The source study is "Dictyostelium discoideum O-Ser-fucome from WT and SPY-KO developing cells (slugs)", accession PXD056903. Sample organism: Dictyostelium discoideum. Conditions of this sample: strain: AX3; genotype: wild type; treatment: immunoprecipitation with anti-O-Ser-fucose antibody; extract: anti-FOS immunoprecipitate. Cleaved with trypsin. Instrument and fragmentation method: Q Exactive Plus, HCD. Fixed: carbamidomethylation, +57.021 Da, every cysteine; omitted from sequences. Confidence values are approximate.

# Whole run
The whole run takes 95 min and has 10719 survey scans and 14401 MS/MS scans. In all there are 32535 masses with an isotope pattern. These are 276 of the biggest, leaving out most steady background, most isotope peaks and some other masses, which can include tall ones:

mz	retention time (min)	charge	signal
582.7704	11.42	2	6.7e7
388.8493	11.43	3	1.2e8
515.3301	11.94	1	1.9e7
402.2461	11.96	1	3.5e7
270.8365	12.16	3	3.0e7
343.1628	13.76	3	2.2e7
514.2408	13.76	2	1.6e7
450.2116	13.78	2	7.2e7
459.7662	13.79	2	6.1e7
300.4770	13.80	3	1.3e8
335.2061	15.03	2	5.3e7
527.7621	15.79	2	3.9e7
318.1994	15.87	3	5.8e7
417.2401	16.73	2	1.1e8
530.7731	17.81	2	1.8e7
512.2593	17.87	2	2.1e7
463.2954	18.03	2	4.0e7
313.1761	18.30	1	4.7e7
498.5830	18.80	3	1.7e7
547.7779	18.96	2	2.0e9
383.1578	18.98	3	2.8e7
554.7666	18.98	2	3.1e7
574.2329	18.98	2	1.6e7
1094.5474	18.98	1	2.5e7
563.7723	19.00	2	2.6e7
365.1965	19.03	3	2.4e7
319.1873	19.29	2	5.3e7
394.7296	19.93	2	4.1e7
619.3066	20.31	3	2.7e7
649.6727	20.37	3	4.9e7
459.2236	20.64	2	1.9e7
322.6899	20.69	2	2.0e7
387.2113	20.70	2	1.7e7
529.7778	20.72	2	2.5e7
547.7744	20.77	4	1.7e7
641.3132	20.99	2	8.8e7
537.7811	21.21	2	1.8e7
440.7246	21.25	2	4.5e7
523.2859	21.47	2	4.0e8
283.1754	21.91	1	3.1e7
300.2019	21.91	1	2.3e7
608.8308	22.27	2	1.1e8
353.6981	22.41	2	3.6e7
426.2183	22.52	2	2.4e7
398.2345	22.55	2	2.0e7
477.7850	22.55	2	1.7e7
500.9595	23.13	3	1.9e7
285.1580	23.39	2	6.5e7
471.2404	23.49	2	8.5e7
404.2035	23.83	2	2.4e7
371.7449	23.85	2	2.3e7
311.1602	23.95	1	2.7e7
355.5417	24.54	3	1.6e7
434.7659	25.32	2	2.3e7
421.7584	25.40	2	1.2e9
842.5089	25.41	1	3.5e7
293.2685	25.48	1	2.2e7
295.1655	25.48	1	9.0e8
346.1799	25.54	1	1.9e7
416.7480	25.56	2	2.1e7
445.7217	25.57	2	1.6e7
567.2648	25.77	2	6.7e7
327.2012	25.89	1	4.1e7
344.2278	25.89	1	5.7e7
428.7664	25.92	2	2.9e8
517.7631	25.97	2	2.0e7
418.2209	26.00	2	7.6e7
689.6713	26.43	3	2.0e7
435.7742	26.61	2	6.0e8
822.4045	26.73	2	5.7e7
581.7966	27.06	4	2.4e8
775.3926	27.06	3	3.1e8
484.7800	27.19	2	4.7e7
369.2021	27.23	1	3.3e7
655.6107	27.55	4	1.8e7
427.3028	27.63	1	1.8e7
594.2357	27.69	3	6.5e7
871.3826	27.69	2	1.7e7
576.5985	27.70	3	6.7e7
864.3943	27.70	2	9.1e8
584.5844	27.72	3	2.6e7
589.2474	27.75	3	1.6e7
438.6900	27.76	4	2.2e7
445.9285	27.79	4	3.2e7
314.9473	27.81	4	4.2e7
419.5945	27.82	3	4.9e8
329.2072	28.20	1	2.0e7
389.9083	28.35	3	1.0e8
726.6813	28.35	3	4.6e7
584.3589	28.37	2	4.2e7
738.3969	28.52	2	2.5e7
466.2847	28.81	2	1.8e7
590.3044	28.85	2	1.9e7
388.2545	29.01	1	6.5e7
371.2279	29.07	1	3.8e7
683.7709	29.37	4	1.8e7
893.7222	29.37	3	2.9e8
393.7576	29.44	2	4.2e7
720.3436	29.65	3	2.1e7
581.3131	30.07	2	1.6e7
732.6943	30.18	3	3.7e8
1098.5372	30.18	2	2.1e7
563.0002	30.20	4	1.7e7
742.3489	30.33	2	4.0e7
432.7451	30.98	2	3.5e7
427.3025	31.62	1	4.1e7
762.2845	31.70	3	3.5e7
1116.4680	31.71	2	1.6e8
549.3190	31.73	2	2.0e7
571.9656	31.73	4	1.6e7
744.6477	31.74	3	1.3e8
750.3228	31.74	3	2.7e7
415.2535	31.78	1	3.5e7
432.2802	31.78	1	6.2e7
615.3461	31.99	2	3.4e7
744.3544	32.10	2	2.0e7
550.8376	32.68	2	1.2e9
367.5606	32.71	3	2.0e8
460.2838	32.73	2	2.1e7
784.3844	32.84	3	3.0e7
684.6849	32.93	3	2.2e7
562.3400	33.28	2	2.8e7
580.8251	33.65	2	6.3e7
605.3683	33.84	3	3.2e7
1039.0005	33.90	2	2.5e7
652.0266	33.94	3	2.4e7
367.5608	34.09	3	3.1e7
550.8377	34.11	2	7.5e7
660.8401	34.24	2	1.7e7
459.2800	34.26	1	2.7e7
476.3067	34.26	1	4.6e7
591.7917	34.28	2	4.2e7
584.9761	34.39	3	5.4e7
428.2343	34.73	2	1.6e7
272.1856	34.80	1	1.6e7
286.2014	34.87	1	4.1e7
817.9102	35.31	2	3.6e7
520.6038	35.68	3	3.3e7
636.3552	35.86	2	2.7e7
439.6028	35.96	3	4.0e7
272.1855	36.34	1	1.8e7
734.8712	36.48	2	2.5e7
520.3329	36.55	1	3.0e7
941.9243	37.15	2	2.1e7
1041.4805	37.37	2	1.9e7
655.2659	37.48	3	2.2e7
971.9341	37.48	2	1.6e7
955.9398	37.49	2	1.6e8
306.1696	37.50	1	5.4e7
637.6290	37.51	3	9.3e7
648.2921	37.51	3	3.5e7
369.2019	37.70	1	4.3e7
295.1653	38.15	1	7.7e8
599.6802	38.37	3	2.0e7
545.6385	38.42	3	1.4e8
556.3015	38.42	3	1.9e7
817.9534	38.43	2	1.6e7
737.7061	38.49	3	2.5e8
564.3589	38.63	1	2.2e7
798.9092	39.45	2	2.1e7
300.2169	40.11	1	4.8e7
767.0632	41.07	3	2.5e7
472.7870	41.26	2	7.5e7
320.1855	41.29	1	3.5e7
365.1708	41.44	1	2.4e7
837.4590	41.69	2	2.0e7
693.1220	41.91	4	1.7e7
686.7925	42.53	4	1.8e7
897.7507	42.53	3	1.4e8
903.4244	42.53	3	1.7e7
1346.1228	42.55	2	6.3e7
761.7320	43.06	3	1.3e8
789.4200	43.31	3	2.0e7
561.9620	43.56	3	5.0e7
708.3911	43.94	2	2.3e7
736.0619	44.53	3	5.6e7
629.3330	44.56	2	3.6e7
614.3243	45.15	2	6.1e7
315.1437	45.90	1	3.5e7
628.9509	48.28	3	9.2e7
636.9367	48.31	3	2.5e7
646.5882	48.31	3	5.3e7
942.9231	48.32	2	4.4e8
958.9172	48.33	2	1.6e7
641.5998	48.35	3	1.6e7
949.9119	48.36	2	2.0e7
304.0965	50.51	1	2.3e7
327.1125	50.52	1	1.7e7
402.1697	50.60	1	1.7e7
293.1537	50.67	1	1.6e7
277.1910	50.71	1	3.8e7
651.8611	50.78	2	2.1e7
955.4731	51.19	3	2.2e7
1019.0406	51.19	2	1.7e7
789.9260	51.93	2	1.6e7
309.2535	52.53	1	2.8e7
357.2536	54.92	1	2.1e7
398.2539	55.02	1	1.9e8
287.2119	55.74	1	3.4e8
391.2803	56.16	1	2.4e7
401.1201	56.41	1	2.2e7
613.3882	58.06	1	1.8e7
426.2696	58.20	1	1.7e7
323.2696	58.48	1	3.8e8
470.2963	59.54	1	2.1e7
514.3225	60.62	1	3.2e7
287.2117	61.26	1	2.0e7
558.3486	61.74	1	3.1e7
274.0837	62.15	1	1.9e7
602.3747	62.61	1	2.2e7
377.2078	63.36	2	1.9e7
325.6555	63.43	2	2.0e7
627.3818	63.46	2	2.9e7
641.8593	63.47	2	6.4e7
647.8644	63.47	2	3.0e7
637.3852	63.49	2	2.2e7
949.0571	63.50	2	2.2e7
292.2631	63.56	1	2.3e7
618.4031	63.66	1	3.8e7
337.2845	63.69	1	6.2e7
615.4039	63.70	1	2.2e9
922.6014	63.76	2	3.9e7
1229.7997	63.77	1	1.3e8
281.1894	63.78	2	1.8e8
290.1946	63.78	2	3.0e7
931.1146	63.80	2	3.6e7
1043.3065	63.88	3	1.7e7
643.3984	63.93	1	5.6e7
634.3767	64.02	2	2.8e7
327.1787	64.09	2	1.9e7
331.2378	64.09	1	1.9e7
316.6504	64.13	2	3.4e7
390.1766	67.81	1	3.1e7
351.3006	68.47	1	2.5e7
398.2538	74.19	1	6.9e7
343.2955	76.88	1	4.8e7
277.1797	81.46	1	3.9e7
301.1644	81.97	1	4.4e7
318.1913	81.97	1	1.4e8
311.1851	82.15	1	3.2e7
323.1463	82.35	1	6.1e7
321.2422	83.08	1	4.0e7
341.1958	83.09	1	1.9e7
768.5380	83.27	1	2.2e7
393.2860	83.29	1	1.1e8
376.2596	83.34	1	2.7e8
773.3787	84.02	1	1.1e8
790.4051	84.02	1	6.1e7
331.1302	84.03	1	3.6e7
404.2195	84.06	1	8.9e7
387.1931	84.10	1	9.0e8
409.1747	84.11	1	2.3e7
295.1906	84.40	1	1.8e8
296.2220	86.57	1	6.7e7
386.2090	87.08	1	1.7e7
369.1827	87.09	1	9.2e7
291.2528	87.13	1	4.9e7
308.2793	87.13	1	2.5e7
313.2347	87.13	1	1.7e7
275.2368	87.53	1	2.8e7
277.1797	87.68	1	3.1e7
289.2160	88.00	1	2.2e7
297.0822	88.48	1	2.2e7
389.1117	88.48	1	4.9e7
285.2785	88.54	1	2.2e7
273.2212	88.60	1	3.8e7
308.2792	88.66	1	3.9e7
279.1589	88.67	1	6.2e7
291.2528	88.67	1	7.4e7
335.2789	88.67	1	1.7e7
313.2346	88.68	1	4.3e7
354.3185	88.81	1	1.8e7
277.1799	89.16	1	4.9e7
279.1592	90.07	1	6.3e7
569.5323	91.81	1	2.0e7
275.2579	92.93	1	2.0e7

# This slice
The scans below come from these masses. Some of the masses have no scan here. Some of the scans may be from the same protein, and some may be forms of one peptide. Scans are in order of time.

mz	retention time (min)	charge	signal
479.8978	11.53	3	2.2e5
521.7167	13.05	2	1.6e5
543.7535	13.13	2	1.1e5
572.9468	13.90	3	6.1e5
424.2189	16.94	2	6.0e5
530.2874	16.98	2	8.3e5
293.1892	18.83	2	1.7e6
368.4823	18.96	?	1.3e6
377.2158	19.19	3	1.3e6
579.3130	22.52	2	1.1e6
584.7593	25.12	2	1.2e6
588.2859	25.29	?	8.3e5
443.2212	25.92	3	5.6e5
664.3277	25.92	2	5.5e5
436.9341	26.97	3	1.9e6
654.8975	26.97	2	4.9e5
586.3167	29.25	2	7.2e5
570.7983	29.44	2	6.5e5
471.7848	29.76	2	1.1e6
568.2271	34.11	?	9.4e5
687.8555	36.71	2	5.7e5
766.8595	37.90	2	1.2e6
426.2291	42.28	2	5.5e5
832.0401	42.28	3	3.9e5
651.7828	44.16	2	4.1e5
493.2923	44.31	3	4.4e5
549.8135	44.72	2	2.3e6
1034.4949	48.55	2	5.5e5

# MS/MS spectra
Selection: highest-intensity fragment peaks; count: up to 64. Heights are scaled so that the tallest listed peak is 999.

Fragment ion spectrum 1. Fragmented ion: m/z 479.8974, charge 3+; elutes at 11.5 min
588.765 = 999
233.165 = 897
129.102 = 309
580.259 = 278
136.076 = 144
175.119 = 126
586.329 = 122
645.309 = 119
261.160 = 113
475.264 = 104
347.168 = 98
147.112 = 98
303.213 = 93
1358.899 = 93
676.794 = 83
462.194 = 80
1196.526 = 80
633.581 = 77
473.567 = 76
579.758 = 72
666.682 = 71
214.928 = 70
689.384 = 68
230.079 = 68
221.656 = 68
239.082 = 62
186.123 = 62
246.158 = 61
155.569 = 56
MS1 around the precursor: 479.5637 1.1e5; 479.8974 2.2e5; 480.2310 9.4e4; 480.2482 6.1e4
Sequence: FINDNDKDGDRK isolated at M+1
Chance of being right: 90%
From: Calcium-binding protein 2 (cbp2, P54653)
Ions assigned:
  588.765 y10++
  233.165 a2+
  129.102 y1-H2O+
  580.259 y10-NH3++
  645.309 y11++
  261.160 b2+
  475.264 y4+
  147.112 y1+
  303.213 y2+
  473.567 prec-H2O+++
  579.758 y10-H2O++
  230.079 internal-ND

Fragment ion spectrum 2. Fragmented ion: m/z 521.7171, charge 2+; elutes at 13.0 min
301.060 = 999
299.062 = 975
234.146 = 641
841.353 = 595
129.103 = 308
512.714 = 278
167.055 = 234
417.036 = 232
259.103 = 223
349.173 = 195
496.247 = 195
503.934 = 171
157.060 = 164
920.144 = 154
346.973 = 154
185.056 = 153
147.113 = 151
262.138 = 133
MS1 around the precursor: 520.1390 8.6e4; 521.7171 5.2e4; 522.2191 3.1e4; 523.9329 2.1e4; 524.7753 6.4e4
Sequence: SNGCQFDSK
Chance of being right: 99%
From: Uncharacterized protein (DDB_G0287841, Q54JR1)
Ions assigned:
  234.146 y2+
  841.353 y7+
  129.103 y1-H2O+
  512.714 prec-H2O++
  259.103 b3+
  349.173 y3+
  496.247 y4+
  185.056 b2-NH3+
  147.113 y1+

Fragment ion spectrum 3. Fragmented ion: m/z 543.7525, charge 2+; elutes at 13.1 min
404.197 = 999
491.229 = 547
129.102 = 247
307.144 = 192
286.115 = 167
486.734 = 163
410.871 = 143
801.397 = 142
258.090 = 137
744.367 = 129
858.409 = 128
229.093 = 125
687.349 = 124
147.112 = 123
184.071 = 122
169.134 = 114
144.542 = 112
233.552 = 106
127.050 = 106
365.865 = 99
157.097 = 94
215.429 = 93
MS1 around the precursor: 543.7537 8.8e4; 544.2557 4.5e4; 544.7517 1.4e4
Sequence: GGGGGGGPVSPCK
Chance of being right: 99%
From: Probable spore coat protein DDB_G0283555 (DDB_G0283555, Q54QX2)
Ions assigned:
  404.197 y3+
  491.229 y4+
  129.102 y1-H2O+
  307.144 y2+
  286.115 b5+
  486.734 y11++
  801.397 y8+
  258.090 internal-PC
  744.367 y7+
  858.409 y9+
  229.093 b4+
  687.349 y6+
  147.112 y1+

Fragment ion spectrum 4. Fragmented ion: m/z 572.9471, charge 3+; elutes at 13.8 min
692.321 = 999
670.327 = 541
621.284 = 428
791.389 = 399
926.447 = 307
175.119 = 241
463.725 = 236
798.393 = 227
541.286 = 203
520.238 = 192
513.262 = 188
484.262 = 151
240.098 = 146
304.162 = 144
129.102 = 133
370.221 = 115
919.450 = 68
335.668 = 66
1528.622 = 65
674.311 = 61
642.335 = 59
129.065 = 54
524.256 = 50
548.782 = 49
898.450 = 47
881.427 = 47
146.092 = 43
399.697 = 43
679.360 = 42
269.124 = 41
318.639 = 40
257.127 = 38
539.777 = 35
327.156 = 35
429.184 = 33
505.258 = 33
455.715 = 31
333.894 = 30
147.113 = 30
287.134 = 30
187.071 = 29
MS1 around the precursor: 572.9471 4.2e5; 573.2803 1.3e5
Sequence: RVNNGEQQVATSEER
Chance of being right: 99%
From: Uncharacterized protein DDB_G0288133 (DDB_G0288133, Q54JD4)
Ions assigned:
  692.321 y6+
  670.327 b6+
  621.284 y5+
  791.389 y7+
  926.447 b8+
  175.119 y1+
  463.725 b8++
  798.393 b7+
  541.286 b5+
  520.238 y4+
  513.262 b9++
  484.262 b4+
  304.162 y2+
  370.221 b3+
  919.450 y8+
  335.668 b6++
  674.311 y12++
  642.335 a6+
  524.256 y9++
  548.782 b10++
  898.450 a8+
  399.697 b7++
  257.127 internal-QQ
  539.777 b10-H2O++
  327.156 b6-NH3++
  287.134 y2-NH3+
  187.071 internal-GE

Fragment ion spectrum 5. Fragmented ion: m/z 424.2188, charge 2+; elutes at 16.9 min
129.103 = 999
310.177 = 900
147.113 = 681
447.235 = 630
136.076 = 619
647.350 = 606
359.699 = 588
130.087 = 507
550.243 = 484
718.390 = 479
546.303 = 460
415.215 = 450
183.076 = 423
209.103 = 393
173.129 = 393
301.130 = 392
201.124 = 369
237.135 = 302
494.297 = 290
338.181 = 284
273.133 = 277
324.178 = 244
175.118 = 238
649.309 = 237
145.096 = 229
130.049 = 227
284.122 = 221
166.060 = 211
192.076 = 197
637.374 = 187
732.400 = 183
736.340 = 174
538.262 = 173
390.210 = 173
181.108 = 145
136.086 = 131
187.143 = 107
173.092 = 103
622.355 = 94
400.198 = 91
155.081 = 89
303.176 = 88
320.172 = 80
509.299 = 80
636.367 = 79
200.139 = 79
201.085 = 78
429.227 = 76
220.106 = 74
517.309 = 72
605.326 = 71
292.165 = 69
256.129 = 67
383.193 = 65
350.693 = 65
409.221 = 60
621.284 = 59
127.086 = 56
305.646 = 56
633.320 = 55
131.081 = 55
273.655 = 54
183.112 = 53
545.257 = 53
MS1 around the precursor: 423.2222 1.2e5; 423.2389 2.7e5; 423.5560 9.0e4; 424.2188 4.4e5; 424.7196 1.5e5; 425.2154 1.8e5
Sequence: [Acetyl]-SATVHYK
Chance of being right: 99%
From: Calcium-binding protein 2 (cbp2, P54653)
Ions assigned:
  129.103 y1-H2O+
  310.177 y2+
  147.113 y1+
  447.235 y3+
  136.076 imm. Y
  647.350 y5+
  359.699 y6++
  130.087 y1-NH3+
  718.390 y6+
  546.303 y4+
  415.215 prec-H2O++
  183.076 b2-H2O+
  173.129 internal-TV-CO
  301.130 internal-HY
  201.124 internal-TV
  237.135 internal-VH
  338.181 internal-TVH
  273.133 internal-HY-CO
  324.178 y5++
  130.049 b1+
  284.122 b3-H2O+
  538.262 b5+
  173.092 a2+
  400.198 internal-VHY
  320.172 internal-TVH-H2O
  201.085 b2+
  429.227 y3-H2O+
  292.165 y2-H2O+
  383.193 b4-H2O+
  350.693 y6-H2O++
  409.221 internal-ATVH
  273.655 y4++
  183.112 internal-TV-H2O

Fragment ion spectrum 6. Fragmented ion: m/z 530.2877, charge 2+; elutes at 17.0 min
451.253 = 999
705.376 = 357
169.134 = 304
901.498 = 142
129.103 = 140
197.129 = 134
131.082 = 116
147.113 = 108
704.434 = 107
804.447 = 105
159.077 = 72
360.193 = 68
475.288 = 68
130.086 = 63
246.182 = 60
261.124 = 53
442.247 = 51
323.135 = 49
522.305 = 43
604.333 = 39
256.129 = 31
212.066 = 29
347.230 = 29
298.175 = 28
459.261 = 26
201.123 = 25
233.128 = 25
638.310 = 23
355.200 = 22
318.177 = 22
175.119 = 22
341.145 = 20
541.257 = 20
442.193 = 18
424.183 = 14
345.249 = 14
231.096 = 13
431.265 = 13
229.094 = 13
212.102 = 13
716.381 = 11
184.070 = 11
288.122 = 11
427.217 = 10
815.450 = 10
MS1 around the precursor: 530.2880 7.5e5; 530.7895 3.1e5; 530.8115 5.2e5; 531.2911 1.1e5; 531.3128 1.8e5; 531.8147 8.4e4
Sequence: SAPVTEGATVK
Chance of being right: 99%
From: Actobindin-B/C (abnB, Q55DU1)
Ions assigned:
  451.253 y9++
  705.376 y7+
  169.134 internal-PV-CO
  901.498 y9+
  129.103 y1-H2O+
  197.129 internal-PV
  131.082 a2+
  147.113 y1+
  804.447 y8+
  159.077 b2+
  475.288 y5+
  130.086 y1-NH3+
  246.182 y2+
  442.247 y9-H2O++
  604.333 y6+
  256.129 b3+
  347.230 y3+
  298.175 internal-PVT
  201.123 internal-VT
  355.200 b4+
  231.096 internal-TE
  288.122 internal-TEG
  427.217 internal-PVTE

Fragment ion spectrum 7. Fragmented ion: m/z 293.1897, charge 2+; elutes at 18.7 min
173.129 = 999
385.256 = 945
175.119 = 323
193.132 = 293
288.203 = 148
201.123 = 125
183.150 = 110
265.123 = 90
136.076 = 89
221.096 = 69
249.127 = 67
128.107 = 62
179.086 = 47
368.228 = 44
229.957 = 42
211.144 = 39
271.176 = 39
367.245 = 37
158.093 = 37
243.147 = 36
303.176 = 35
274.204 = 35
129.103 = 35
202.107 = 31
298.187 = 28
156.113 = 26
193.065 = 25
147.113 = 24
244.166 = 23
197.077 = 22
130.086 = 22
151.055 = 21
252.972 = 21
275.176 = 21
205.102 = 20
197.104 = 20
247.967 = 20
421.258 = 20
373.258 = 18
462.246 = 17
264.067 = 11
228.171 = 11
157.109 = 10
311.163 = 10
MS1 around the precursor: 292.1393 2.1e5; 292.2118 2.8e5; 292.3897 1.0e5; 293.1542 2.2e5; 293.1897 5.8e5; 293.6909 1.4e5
Sequence: no peptide assigned

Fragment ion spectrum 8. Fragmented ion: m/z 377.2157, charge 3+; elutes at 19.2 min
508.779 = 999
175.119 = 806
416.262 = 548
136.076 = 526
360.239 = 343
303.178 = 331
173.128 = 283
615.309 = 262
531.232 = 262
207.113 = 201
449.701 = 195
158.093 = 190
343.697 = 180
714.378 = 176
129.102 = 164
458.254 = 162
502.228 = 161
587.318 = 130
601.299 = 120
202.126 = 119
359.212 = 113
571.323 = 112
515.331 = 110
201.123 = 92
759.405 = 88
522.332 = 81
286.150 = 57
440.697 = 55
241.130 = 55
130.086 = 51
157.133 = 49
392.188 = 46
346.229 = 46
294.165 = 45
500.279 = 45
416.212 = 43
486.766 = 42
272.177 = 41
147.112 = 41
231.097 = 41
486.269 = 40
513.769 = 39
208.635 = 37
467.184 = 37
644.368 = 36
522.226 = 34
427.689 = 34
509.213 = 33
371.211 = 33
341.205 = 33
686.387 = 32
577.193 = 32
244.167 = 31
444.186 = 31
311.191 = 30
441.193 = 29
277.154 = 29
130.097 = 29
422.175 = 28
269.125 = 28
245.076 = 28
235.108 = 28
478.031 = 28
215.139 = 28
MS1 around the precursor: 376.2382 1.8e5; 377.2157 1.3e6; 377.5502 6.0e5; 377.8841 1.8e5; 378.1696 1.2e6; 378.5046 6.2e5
Sequence: ITRDEVLQR
Chance of being right: 99%
From: Calcium-binding protein 2 (cbp2, P54653)
Ions assigned:
  508.779 y8++
  175.119 y1+
  416.262 y3+
  303.178 y2+
  615.309 b5+
  158.093 y1-NH3+
  714.378 b6+
  458.254 y7++
  502.228 internal-TRDE
  587.318 a5+
  515.331 y4+
  759.405 y6+
  286.150 y2-NH3+
  486.269 b4+
  208.635 y3++
  644.368 y5+
  371.211 prec-H2O+++
  686.387 a6+
  245.076 internal-DE
  215.139 b2+

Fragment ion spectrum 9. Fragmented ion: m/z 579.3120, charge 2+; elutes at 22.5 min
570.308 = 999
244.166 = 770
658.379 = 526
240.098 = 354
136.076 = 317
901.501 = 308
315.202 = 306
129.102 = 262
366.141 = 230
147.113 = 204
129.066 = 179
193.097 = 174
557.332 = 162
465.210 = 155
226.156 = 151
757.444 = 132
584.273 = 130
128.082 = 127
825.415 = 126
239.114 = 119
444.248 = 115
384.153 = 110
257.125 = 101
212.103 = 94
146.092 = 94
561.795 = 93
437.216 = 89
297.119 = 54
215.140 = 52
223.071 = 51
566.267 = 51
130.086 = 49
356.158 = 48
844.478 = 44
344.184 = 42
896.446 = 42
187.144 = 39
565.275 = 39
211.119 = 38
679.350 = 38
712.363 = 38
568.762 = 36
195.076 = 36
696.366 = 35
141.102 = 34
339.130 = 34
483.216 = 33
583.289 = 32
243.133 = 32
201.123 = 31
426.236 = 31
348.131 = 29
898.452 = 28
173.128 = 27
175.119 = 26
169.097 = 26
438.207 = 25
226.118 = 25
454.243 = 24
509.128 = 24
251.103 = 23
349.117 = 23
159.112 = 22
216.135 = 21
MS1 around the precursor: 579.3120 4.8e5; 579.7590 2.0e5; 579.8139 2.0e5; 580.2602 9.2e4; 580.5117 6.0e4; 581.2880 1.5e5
Sequence: QQGSVTLEAPK
Chance of being right: 99%
From: Uncharacterized protein DDB_G0288133 (DDB_G0288133, Q54JD4)
Ions assigned:
  570.308 prec-H2O++
  244.166 y2+
  658.379 y6+
  240.098 b2-NH3+
  901.501 y9+
  315.202 y3+
  129.102 y1-H2O+
  147.113 y1+
  557.332 y5+
  226.156 y2-H2O+
  757.444 y7+
  584.273 b6-NH3+
  825.415 b8-H2O+
  239.114 b2-H2O+
  444.248 y4+
  384.153 b4-NH3+
  257.125 b2+
  297.119 b3-NH3+
  215.140 internal-TL
  130.086 y1-NH3+
  844.478 y8+
  344.184 internal-TLE
  896.446 b9-H2O+
  187.144 internal-TL-CO
  696.366 b7-H2O+
  141.102 internal-AP-CO
  483.216 b5-NH3+
  583.289 b6-H2O+
  243.133 internal-LE
  201.123 internal-VT
  426.236 y4-H2O+
  173.128 internal-VT-CO
  169.097 internal-AP

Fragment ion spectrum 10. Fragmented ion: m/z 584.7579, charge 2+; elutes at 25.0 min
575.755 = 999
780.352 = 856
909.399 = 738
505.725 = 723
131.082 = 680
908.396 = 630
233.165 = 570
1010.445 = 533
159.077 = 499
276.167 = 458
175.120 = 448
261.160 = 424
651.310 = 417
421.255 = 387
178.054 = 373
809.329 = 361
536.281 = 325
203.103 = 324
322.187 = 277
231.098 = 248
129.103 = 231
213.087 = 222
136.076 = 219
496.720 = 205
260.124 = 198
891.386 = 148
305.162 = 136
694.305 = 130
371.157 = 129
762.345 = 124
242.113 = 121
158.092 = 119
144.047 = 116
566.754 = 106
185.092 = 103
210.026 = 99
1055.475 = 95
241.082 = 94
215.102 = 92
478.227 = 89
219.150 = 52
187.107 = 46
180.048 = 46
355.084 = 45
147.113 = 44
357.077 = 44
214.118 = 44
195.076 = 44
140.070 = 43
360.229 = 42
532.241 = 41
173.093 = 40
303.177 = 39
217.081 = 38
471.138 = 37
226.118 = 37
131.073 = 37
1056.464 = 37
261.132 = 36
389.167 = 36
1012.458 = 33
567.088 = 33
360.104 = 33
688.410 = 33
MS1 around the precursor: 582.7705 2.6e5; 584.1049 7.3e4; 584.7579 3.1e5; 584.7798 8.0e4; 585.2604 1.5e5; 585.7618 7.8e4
Sequence: SATEEDDVFR
Chance of being right: 99%
From: Uncharacterized protein (DDB_G0287841, Q54JR1)
Ions assigned:
  575.755 prec-H2O++
  780.352 y6+
  909.399 y7+
  505.725 y8++
  131.082 a2+
  1010.445 y8+
  159.077 b2+
  175.120 y1+
  651.310 y5+
  421.255 y3+
  536.281 y4+
  203.103 internal-TE-CO
  322.187 y2+
  231.098 internal-TE
  213.087 internal-TE-H2O
  496.720 y8-H2O++
  260.124 b3+
  891.386 y7-H2O+
  305.162 y2-NH3+
  371.157 b4-H2O+
  762.345 y6-H2O+
  242.113 b3-H2O+
  158.092 y1-NH3+
  215.102 internal-DV
  187.107 internal-DV-CO
  532.241 y9-H2O++
  173.093 internal-AT
  389.167 b4+
  360.104 internal-EDD

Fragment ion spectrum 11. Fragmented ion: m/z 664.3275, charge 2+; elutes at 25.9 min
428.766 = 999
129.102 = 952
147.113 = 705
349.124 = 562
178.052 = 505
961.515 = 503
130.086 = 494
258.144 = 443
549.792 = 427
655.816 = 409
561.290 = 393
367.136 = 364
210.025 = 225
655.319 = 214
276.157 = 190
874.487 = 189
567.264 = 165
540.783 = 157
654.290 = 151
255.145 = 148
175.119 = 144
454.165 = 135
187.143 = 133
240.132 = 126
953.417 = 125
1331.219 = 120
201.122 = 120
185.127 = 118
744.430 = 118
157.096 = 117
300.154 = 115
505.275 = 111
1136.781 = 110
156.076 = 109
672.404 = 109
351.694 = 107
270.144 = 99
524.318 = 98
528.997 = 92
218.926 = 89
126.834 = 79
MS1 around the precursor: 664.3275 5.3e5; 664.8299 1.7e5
Sequence: NDHSSLLGEVEK
Chance of being right: 99%
From: Actobindin-B/C (abnB, Q55DU1)
Ions assigned:
  129.102 y1-H2O+
  147.113 y1+
  349.124 b3-H2O+
  961.515 y9+
  130.086 y1-NH3+
  258.144 y2-H2O+
  549.792 y10++
  655.816 prec-NH3++
  561.290 y5+
  367.136 b3+
  655.319 prec-H2O++
  276.157 y2+
  874.487 y8+
  540.783 y10-H2O++
  654.290 b6+
  454.165 b4+
  953.417 b9+
  201.122 internal-SL
  300.154 internal-LGE

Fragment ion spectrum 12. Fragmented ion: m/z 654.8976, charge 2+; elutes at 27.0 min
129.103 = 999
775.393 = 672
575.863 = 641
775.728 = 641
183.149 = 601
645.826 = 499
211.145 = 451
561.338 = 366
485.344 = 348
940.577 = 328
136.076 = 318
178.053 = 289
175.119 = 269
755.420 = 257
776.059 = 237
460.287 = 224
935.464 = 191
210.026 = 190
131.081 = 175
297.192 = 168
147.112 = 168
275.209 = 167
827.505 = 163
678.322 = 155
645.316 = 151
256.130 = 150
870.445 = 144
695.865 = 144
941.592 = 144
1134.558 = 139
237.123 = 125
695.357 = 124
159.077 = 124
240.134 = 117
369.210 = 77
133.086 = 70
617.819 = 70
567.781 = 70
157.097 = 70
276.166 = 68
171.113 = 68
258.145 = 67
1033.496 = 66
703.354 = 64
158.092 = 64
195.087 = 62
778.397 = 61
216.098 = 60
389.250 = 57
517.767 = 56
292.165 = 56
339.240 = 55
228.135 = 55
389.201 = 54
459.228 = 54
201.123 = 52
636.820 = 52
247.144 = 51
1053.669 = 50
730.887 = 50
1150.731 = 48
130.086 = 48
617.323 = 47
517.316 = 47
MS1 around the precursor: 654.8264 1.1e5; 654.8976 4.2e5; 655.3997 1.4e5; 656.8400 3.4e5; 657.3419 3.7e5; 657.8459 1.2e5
Sequence: SAPIIENVPIKK
Chance of being right: 99%
From: Actobindin-B/C (abnB, Q55DU1)
Ions assigned:
  129.103 y1-H2O+
  575.863 y10++
  485.344 y4+
  940.577 y8+
  131.081 a2+
  147.112 y1+
  275.209 y2+
  827.505 y7+
  256.130 b3+
  159.077 b2+
  369.210 b4+
  339.240 internal-PIK
  228.135 a3+
  1053.669 y9+
  1150.731 y10+
  130.086 y1-NH3+

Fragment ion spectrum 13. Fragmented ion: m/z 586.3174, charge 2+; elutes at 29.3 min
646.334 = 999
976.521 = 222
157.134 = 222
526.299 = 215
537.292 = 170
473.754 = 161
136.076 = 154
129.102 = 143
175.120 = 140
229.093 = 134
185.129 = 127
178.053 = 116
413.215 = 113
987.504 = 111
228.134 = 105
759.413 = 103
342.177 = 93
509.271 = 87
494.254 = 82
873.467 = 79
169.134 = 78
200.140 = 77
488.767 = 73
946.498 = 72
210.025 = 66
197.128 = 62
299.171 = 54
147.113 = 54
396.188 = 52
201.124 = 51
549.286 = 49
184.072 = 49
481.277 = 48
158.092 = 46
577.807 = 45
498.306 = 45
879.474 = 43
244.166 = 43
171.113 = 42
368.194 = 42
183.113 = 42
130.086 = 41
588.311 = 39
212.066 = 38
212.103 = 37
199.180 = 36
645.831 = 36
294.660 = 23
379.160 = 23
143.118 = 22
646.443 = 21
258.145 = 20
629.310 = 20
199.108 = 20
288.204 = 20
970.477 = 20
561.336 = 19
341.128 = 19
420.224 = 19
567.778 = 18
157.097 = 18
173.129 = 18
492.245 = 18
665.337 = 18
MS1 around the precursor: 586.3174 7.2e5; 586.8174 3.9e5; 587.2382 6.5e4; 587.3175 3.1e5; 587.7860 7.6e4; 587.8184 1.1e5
Sequence: AINNLPTCIR
Chance of being right: 99%
From: Probable spore coat protein DDB_G0283555 (DDB_G0283555, Q54QX2)
Ions assigned:
  646.334 y5+
  157.134 a2+
  526.299 b5+
  175.120 y1+
  229.093 internal-NN
  185.129 b2+
  413.215 b4+
  987.504 y8+
  228.134 internal-IN
  759.413 y6+
  342.177 internal-INN
  509.271 b5-NH3+
  494.254 y8++
  873.467 y7+
  200.140 internal-IN-CO
  299.171 b3+
  396.188 b4-NH3+
  549.286 y4+
  158.092 y1-NH3+
  577.807 prec-NH3++
  498.306 a5+
  171.113 internal-PT-CO
  629.310 y5-NH3+
  199.108 internal-PT
  288.204 y2+
  970.477 y8-NH3+

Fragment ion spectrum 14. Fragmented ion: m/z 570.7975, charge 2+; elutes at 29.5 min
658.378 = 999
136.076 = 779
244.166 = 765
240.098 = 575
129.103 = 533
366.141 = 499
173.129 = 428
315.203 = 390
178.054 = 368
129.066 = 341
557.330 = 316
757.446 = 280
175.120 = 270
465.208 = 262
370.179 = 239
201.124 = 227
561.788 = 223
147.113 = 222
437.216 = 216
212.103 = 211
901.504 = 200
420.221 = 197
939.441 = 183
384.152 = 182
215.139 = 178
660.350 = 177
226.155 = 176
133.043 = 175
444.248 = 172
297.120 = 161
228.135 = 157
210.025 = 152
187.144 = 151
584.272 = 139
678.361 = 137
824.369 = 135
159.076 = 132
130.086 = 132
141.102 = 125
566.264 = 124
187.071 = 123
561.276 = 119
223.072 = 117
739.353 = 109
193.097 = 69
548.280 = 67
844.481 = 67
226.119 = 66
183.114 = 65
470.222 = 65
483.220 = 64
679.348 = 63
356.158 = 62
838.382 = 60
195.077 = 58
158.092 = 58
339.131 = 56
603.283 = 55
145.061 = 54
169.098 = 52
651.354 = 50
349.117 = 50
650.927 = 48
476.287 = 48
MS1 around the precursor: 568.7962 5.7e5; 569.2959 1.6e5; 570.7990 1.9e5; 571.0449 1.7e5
Relative to scan 9, this peptide measures about 17.03 Da lighter. The peaks in common include that scan's y2+, y3+, y4+, y5+, y6+, y7+, y8+ and y9+. Shifted by that mass: scan 9's b2+ to 240.098.
Sequence: [Gln->pyro-Glu]-QQGSVTLEAPK
Chance of being right: 99%
From: Uncharacterized protein DDB_G0288133 (DDB_G0288133, Q54JD4)
Ions assigned:
  658.378 y6+
  244.166 y2+
  240.098 b2+
  129.103 y1-H2O+
  366.141 b4-H2O+
  173.129 internal-VT-CO
  315.203 y3+
  557.330 y5+
  757.446 y7+
  465.208 b5-H2O+
  201.124 internal-VT
  561.788 prec-H2O++
  147.113 y1+
  212.103 a2+
  901.504 y9+
  384.152 b4+
  215.139 internal-TL
  226.155 y2-H2O+
  444.248 y4+
  297.120 b3+
  187.144 internal-TL-CO
  584.272 b6+
  130.086 y1-NH3+
  141.102 internal-AP-CO
  223.072 b2-NH3+
  844.481 y8+
  183.114 internal-VT-H2O
  483.220 b5+
  679.348 b7-H2O+
  356.158 a4+
  145.061 internal-GS
  169.098 internal-AP

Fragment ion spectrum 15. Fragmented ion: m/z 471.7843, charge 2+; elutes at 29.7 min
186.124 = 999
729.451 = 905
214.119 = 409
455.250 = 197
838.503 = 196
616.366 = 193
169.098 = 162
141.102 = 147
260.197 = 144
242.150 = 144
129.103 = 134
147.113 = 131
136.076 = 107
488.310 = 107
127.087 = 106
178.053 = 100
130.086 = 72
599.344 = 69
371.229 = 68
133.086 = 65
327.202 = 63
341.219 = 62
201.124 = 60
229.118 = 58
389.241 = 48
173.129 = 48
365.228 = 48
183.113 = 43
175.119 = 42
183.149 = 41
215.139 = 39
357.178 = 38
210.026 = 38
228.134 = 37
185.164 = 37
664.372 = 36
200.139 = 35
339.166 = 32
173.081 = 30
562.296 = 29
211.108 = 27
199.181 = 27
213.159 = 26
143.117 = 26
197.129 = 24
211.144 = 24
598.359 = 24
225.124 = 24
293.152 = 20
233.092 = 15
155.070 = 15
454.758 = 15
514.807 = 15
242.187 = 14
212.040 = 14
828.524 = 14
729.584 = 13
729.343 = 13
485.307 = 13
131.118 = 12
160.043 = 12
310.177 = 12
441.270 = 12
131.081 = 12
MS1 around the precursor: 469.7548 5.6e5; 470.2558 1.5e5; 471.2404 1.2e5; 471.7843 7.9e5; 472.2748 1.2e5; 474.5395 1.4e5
Sequence: NVIQVELK
Chance of being right: 99%
From: Uncharacterized protein DDB_G0288133 (DDB_G0288133, Q54JD4)
Ions assigned:
  186.124 a2+
  729.451 y6+
  214.119 b2+
  616.366 y5+
  260.197 y2+
  242.150 internal-IQ
  129.103 y1-H2O+
  147.113 y1+
  488.310 y4+
  130.086 y1-NH3+
  599.344 y5-NH3+
  371.229 y3-H2O+
  327.202 b3+
  341.219 internal-VIQ
  201.124 internal-VE-CO
  229.118 internal-VE
  389.241 y3+
  365.228 y6++
  357.178 internal-QVE
  228.134 internal-QV
  185.164 internal-VI-CO
  200.139 internal-QV-CO
  339.166 internal-QVE-H2O
  211.108 internal-VE-H2O
  213.159 internal-VI
  598.359 y5-H2O+
  242.187 y2-H2O+
  828.524 y7+
  310.177 b3-NH3+

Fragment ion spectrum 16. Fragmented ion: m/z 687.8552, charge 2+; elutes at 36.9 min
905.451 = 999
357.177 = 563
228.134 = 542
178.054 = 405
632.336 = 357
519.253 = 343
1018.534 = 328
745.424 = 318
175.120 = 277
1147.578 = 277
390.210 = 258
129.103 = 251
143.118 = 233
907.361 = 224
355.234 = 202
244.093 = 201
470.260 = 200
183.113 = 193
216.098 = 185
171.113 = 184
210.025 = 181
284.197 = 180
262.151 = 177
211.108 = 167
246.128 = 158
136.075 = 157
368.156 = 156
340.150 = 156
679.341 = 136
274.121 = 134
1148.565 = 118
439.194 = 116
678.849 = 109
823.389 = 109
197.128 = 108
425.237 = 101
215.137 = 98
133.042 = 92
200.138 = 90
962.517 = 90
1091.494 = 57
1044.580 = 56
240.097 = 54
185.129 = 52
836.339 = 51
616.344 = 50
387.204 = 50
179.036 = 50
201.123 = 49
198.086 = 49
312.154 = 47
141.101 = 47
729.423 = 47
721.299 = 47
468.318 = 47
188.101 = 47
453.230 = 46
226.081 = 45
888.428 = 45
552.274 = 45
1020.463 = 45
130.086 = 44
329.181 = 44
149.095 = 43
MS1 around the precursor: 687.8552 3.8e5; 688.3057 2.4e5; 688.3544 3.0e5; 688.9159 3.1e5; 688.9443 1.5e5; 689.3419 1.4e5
Sequence: LNEICLLEQSR
Chance of being right: 99%
From: Probable spore coat protein DDB_G0283555 (DDB_G0283555, Q54QX2)
Ions assigned:
  905.451 y7+
  357.177 b3+
  228.134 b2+
  632.336 y5+
  519.253 y4+
  1018.534 y8+
  745.424 y6+
  175.120 y1+
  1147.578 y9+
  390.210 y3+
  244.093 internal-NE
  470.260 b4+
  216.098 internal-QS
  262.151 y2+
  211.108 b2-NH3+
  246.128 internal-IC-CO
  340.150 b3-NH3+
  679.341 prec-NH3++
  274.121 internal-IC
  678.849 prec-H2O++
  133.042 imm. C(cam)
  200.138 a2+
  387.204 internal-ICL
  198.086 internal-QS-H2O
  188.101 internal-QS-CO
  453.230 y7++
  226.081 internal-NE-H2O
  888.428 y7-NH3+
  329.181 a3+

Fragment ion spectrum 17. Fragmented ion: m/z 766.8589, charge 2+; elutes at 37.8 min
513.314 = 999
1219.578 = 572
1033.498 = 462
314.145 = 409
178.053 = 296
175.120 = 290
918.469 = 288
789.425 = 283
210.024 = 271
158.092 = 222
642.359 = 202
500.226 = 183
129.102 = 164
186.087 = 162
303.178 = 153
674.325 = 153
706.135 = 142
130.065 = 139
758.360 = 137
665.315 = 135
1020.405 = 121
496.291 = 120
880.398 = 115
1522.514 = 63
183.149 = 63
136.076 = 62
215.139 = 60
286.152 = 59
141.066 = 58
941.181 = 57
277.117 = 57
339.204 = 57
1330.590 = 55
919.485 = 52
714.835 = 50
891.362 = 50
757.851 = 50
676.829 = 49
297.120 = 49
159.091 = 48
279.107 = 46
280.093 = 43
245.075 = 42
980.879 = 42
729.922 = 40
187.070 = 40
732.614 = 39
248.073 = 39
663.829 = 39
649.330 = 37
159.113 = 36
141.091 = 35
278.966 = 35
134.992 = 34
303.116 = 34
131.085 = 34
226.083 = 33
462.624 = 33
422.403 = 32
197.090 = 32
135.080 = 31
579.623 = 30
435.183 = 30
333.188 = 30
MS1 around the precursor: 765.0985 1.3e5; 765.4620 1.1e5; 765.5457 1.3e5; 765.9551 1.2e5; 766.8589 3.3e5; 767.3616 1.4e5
Sequence: NAQWDEFEPIQR
Chance of being right: 99%
From: Uncharacterized protein DDB_G0288133 (DDB_G0288133, Q54JD4)
Ions assigned:
  513.314 y4+
  1219.578 y9+
  1033.498 y8+
  314.145 b3+
  175.120 y1+
  918.469 y7+
  789.425 y6+
  158.092 a2+
  642.359 y5+
  500.226 b4+
  186.087 b2+
  303.178 y2+
  674.325 y10++
  665.315 y10-H2O++
  1020.405 b8+
  496.291 y4-NH3+
  286.152 a3+
  277.117 internal-EF
  339.204 internal-PIQ
  1330.590 y10-NH3+
  891.362 b7+
  757.851 prec-H2O++
  297.120 b3-NH3+
  159.091 imm. W
  245.075 internal-DE

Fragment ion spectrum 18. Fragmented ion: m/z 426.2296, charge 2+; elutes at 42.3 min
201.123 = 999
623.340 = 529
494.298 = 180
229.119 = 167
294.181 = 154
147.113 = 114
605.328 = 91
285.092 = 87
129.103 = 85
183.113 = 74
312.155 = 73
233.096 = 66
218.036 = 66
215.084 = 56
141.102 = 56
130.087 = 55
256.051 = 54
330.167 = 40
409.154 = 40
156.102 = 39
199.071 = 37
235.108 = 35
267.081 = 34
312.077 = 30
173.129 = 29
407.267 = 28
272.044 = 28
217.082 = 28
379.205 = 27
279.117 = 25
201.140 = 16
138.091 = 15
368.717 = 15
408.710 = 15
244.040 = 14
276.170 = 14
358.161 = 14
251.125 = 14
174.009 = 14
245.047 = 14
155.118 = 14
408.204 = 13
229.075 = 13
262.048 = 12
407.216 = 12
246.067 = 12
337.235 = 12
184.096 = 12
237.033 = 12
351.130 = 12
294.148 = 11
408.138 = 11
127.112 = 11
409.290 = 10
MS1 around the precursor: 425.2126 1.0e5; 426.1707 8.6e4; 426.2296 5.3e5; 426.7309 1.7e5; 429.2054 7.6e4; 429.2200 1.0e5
Sequence: DLESLFK
Chance of being right: 95%
From: Calcium-binding protein 2 (cbp2, P54653)
Ions assigned:
  201.123 a2+
  623.340 y5+
  494.298 y4+
  229.119 b2+
  294.181 y2+
  147.113 y1+
  605.328 y5-H2O+
  129.103 y1-H2O+
  130.087 y1-NH3+
  330.167 a3+
  199.071 internal-ES-H2O
  407.267 y3+
  217.082 internal-ES
  368.717 y6++
  276.170 y2-H2O+
  358.161 b3+

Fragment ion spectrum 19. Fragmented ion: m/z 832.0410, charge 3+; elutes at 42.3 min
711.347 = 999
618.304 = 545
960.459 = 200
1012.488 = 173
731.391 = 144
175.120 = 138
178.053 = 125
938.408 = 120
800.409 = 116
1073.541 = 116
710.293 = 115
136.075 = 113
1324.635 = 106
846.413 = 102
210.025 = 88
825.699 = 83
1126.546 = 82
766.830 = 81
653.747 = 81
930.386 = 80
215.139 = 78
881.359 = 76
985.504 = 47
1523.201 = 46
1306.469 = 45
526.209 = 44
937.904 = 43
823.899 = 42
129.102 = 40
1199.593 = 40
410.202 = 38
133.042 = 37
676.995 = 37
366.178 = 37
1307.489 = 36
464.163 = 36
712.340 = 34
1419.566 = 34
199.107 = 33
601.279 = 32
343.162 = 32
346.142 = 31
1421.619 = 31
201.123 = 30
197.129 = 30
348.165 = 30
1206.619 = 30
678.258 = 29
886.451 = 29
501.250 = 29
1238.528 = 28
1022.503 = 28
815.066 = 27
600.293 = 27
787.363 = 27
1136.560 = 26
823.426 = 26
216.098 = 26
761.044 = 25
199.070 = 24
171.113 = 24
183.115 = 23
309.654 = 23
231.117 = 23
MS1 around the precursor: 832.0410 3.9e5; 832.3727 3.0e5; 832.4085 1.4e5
Sequence: DLHCPSGYSCEIINDLPSCVR isolated at M+2
Chance of being right: 99%
From: Probable spore coat protein DDB_G0283555 (DDB_G0283555, Q54QX2)
Ions assigned:
  618.304 y5+
  960.459 y8+
  731.391 y6+
  175.120 y1+
  938.408 b16++ 13C
  1073.541 y9+
  710.293 b6+
  136.075 imm. Y
  846.413 y7+
  825.699 prec-NH3+++
  766.830 b13++
  653.747 b11++
  930.386 b8+
  881.359 b15++
  1306.469 b11+
  526.209 b4+
  937.904 b16++
  133.042 imm. C(cam)
  366.178 b3+
  1419.566 b12+
  601.279 y5-NH3+
  343.162 internal-IND
  201.123 a2+
  348.165 b3-H2O+
  600.293 y5-H2O+
  309.654 y5++

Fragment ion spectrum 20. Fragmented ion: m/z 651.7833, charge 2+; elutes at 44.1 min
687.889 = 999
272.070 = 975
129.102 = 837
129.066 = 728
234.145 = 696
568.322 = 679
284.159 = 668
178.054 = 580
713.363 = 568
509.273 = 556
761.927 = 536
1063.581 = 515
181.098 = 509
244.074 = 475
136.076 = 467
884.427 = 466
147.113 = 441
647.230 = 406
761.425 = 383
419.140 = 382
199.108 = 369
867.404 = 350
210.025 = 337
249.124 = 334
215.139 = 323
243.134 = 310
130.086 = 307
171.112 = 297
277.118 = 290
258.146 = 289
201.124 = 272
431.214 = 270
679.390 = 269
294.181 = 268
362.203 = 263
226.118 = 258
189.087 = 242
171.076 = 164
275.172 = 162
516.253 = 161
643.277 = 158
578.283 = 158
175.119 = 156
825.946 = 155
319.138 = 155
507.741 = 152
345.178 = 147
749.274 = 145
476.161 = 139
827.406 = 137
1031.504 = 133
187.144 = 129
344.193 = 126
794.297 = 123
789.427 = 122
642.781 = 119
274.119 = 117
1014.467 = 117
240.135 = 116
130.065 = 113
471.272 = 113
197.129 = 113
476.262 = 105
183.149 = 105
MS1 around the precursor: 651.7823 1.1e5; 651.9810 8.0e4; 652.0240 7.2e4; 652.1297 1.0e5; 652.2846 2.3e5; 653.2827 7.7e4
Sequence: [Gln->pyro-Glu]-QCFGNGFFQSK
Chance of being right: 99%
From: Uncharacterized protein (DDB_G0287841, Q54JR1)
Ions assigned:
  272.070 b2+
  129.102 y1-H2O+
  234.145 y2+
  713.363 y6+
  509.273 y4+
  244.074 a2+
  884.427 y8+
  147.113 y1+
  647.230 b6+
  419.140 b3+
  867.404 y8-NH3+
  130.086 y1-NH3+
  362.203 y3+
  516.253 y9++
  643.277 prec-NH3++
  319.138 internal-FGN
  507.741 y9-NH3++
  345.178 y3-NH3+
  476.161 b4+
  827.406 y7+
  1031.504 y9+
  344.193 y3-H2O+
  794.297 b7+
  642.781 prec-H2O++
  1014.467 y9-NH3+

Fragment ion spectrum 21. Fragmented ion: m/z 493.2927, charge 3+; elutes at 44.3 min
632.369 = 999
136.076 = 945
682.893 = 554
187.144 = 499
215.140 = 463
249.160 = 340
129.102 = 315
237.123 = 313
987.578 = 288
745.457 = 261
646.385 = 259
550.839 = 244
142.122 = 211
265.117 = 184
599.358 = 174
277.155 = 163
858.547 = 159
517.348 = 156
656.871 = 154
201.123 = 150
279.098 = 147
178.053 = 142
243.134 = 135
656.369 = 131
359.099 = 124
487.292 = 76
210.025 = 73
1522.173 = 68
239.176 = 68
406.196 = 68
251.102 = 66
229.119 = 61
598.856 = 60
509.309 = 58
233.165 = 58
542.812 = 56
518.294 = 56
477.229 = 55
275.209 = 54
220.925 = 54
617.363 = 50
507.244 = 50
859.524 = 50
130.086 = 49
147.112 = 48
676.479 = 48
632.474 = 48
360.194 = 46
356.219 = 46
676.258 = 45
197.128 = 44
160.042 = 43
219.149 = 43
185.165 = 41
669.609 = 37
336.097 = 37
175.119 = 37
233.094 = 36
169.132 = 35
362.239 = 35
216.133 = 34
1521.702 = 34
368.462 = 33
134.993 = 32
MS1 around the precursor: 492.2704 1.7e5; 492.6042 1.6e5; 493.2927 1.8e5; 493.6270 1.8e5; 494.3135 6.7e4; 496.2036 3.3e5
Sequence: ITYIEIVETLRK
Chance of being right: 99%
From: Calcium-binding protein 2 (cbp2, P54653)
Ions assigned:
  632.369 y10++
  136.076 imm. Y
  682.893 y11++
  187.144 a2+
  215.140 b2+
  249.160 internal-YI-CO
  129.102 y1-H2O+
  237.123 internal-TY-CO
  987.578 y8+
  745.457 y6+
  646.385 y5+
  550.839 y9++
  265.117 internal-TY
  277.155 internal-YI
  858.547 y7+
  517.348 y4+
  201.123 internal-VE-CO
  243.134 internal-IE
  487.292 prec-H2O+++
  406.196 internal-YIE
  229.119 internal-VE
  507.244 internal-TYIE
  130.086 y1-NH3+
  147.112 y1+
  360.194 b3-H2O+
  356.219 internal-IEI
  197.128 b2-H2O+

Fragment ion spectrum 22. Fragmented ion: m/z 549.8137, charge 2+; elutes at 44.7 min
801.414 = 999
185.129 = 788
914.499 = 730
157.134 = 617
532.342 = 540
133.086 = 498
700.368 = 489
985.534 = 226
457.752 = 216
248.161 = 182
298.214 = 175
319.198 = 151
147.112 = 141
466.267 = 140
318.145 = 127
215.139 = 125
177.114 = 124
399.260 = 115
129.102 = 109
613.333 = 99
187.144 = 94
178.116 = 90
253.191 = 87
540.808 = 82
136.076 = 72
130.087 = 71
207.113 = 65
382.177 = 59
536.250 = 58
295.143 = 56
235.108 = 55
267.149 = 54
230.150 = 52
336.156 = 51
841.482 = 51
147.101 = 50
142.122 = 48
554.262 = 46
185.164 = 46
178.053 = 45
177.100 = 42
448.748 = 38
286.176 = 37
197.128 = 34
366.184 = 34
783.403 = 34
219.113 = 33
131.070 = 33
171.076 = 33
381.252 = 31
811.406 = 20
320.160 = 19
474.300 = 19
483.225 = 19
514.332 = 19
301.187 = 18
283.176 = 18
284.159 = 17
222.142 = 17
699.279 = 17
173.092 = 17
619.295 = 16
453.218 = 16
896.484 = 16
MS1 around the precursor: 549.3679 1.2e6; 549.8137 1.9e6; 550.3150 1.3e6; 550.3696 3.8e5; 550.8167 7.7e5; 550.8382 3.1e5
Sequence: LAITSFFATK
Chance of being right: 99%
From: Uncharacterized protein (DDB_G0287841, Q54JR1)
Ions assigned:
  801.414 y7+
  185.129 b2+
  914.499 y8+
  157.134 a2+
  700.368 y6+
  985.534 y9+
  457.752 y8++
  248.161 y2+
  298.214 b3+
  319.198 y3+
  147.112 y1+
  466.267 y4+
  318.145 internal-TSF-H2O
  215.139 internal-IT
  399.260 b4+
  129.102 y1-H2O+
  613.333 y5+
  187.144 internal-IT-CO
  540.808 prec-H2O++
  130.087 y1-NH3+
  207.113 internal-SF-CO
  382.177 internal-SFF
  295.143 internal-FF
  235.108 internal-SF
  267.149 internal-FF-CO
  230.150 y2-H2O+
  336.156 internal-TSF
  448.748 y8-H2O++
  286.176 internal-AIT
  197.128 internal-IT-H2O
  366.184 internal-FFA
  783.403 y7-H2O+
  219.113 internal-FA
  381.252 b4-H2O+
  320.160 internal-FAT
  483.225 internal-TSFF
  301.187 y3-H2O+
  173.092 internal-AT
  896.484 y8-H2O+

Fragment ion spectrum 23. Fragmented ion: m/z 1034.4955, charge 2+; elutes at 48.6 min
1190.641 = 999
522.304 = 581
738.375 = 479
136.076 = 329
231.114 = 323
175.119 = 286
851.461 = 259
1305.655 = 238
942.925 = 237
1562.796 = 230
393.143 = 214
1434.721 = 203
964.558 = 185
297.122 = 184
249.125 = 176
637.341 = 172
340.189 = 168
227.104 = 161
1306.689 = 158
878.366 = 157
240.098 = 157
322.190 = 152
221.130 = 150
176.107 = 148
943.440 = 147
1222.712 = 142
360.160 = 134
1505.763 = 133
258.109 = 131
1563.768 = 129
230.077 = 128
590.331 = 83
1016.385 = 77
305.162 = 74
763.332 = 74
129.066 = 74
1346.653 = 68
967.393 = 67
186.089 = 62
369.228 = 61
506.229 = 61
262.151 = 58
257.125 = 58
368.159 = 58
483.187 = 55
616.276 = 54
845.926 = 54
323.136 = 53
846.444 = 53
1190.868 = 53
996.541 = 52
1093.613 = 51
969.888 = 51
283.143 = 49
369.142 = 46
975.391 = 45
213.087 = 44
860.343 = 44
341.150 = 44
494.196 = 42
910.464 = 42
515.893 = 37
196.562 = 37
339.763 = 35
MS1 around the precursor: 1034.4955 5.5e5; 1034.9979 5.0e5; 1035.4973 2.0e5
Sequence: FTEQGAEDPELITDSIFR
Chance of being right: 99%
From: Calcium-binding protein 2 (cbp2, P54653)
Ions assigned:
  1190.641 y10+
  522.304 y4+
  738.375 y6+
  231.114 b2-H2O+
  175.119 y1+
  851.461 y7+
  1305.655 y11+
  1562.796 y14+
  1434.721 y12+
  964.558 y8+
  249.125 b2+
  637.341 y5+
  340.189 internal-PEL
  227.104 internal-PE
  878.366 b8+
  240.098 internal-EQ-H2O
  322.190 y2+
  221.130 a2+
  360.160 b3-H2O+
  1505.763 y13+
  258.109 internal-EQ
  305.162 y2-NH3+
  763.332 b7+
  129.066 internal-GA
  186.089 internal-QG
  506.229 b4+
  257.125 internal-QGA
  616.276 b6-H2O+
  845.926 y15++
  1093.613 y9+
  975.391 b9+
  213.087 internal-DP
  860.343 b8-H2O+

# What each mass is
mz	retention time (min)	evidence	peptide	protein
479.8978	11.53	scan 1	FINDNDKDGDRK isolated at M+1	cbp2
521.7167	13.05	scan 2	SNGCQFDSK	Uncharacterized protein (Q54JR1)
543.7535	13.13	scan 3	GGGGGGGPVSPCK	DDB_G0283555
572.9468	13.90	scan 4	RVNNGEQQVATSEER	DDB_G0288133
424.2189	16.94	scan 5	[Acetyl]-SATVHYK	cbp2
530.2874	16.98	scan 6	SAPVTEGATVK	abnB
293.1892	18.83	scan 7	unlabelled	-
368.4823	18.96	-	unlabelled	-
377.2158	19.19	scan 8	ITRDEVLQR	cbp2
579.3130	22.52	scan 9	QQGSVTLEAPK	DDB_G0288133
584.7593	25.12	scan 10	SATEEDDVFR	Uncharacterized protein (Q54JR1)
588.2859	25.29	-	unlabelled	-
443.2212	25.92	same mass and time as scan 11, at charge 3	NDHSSLLGEVEK	abnB
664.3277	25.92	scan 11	NDHSSLLGEVEK	abnB
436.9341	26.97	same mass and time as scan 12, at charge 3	SAPIIENVPIKK	abnB
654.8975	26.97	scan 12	SAPIIENVPIKK	abnB
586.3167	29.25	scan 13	AINNLPTCIR	DDB_G0283555
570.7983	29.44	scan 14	[Gln->pyro-Glu]-QQGSVTLEAPK	DDB_G0288133
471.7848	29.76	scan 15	NVIQVELK	DDB_G0288133
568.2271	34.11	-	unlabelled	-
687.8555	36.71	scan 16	LNEICLLEQSR	DDB_G0283555
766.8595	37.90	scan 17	NAQWDEFEPIQR	DDB_G0288133
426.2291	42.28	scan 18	DLESLFK	cbp2
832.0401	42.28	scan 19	DLHCPSGYSCEIINDLPSCVR isolated at M+2	DDB_G0283555
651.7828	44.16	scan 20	[Gln->pyro-Glu]-QCFGNGFFQSK	Uncharacterized protein (Q54JR1)
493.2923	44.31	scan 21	ITYIEIVETLRK	cbp2
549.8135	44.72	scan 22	LAITSFFATK	Uncharacterized protein (Q54JR1)
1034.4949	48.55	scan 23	FTEQGAEDPELITDSIFR	cbp2

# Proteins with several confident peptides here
- Scans 1, 5, 8, 18, 21 and 23: 6 peptides of Calcium-binding protein 2 (cbp2, P54653). These scans cover residues 2-8, 17-23, 33-44 and 96-134 of its 168 residues.
- Scans 2, 10, 20 and 22: 4 peptides of Uncharacterized protein (DDB_G0287841, Q54JR1). These scans cover residues 27-36, 239-247, 267-276 and 347-357 of its 411 residues.
- Scans 3, 13, 16 and 19: 4 peptides of Probable spore coat protein DDB_G0283555 (DDB_G0283555, Q54QX2). These scans cover residues 150-162, 301-310, 321-341 and 421-431 of its 465 residues.
- Scans 4, 9, 14, 15 and 17: 4 peptides of Uncharacterized protein DDB_G0288133 (DDB_G0288133, Q54JD4). These scans cover residues 62-76, 173-183, 194-205 and 225-232 of its 265 residues.
- Scans 6, 11 and 12: 3 peptides of Actobindin-B/C (abnB, Q55DU1). These scans cover residues 27-50 and 63-73 of its 90 residues.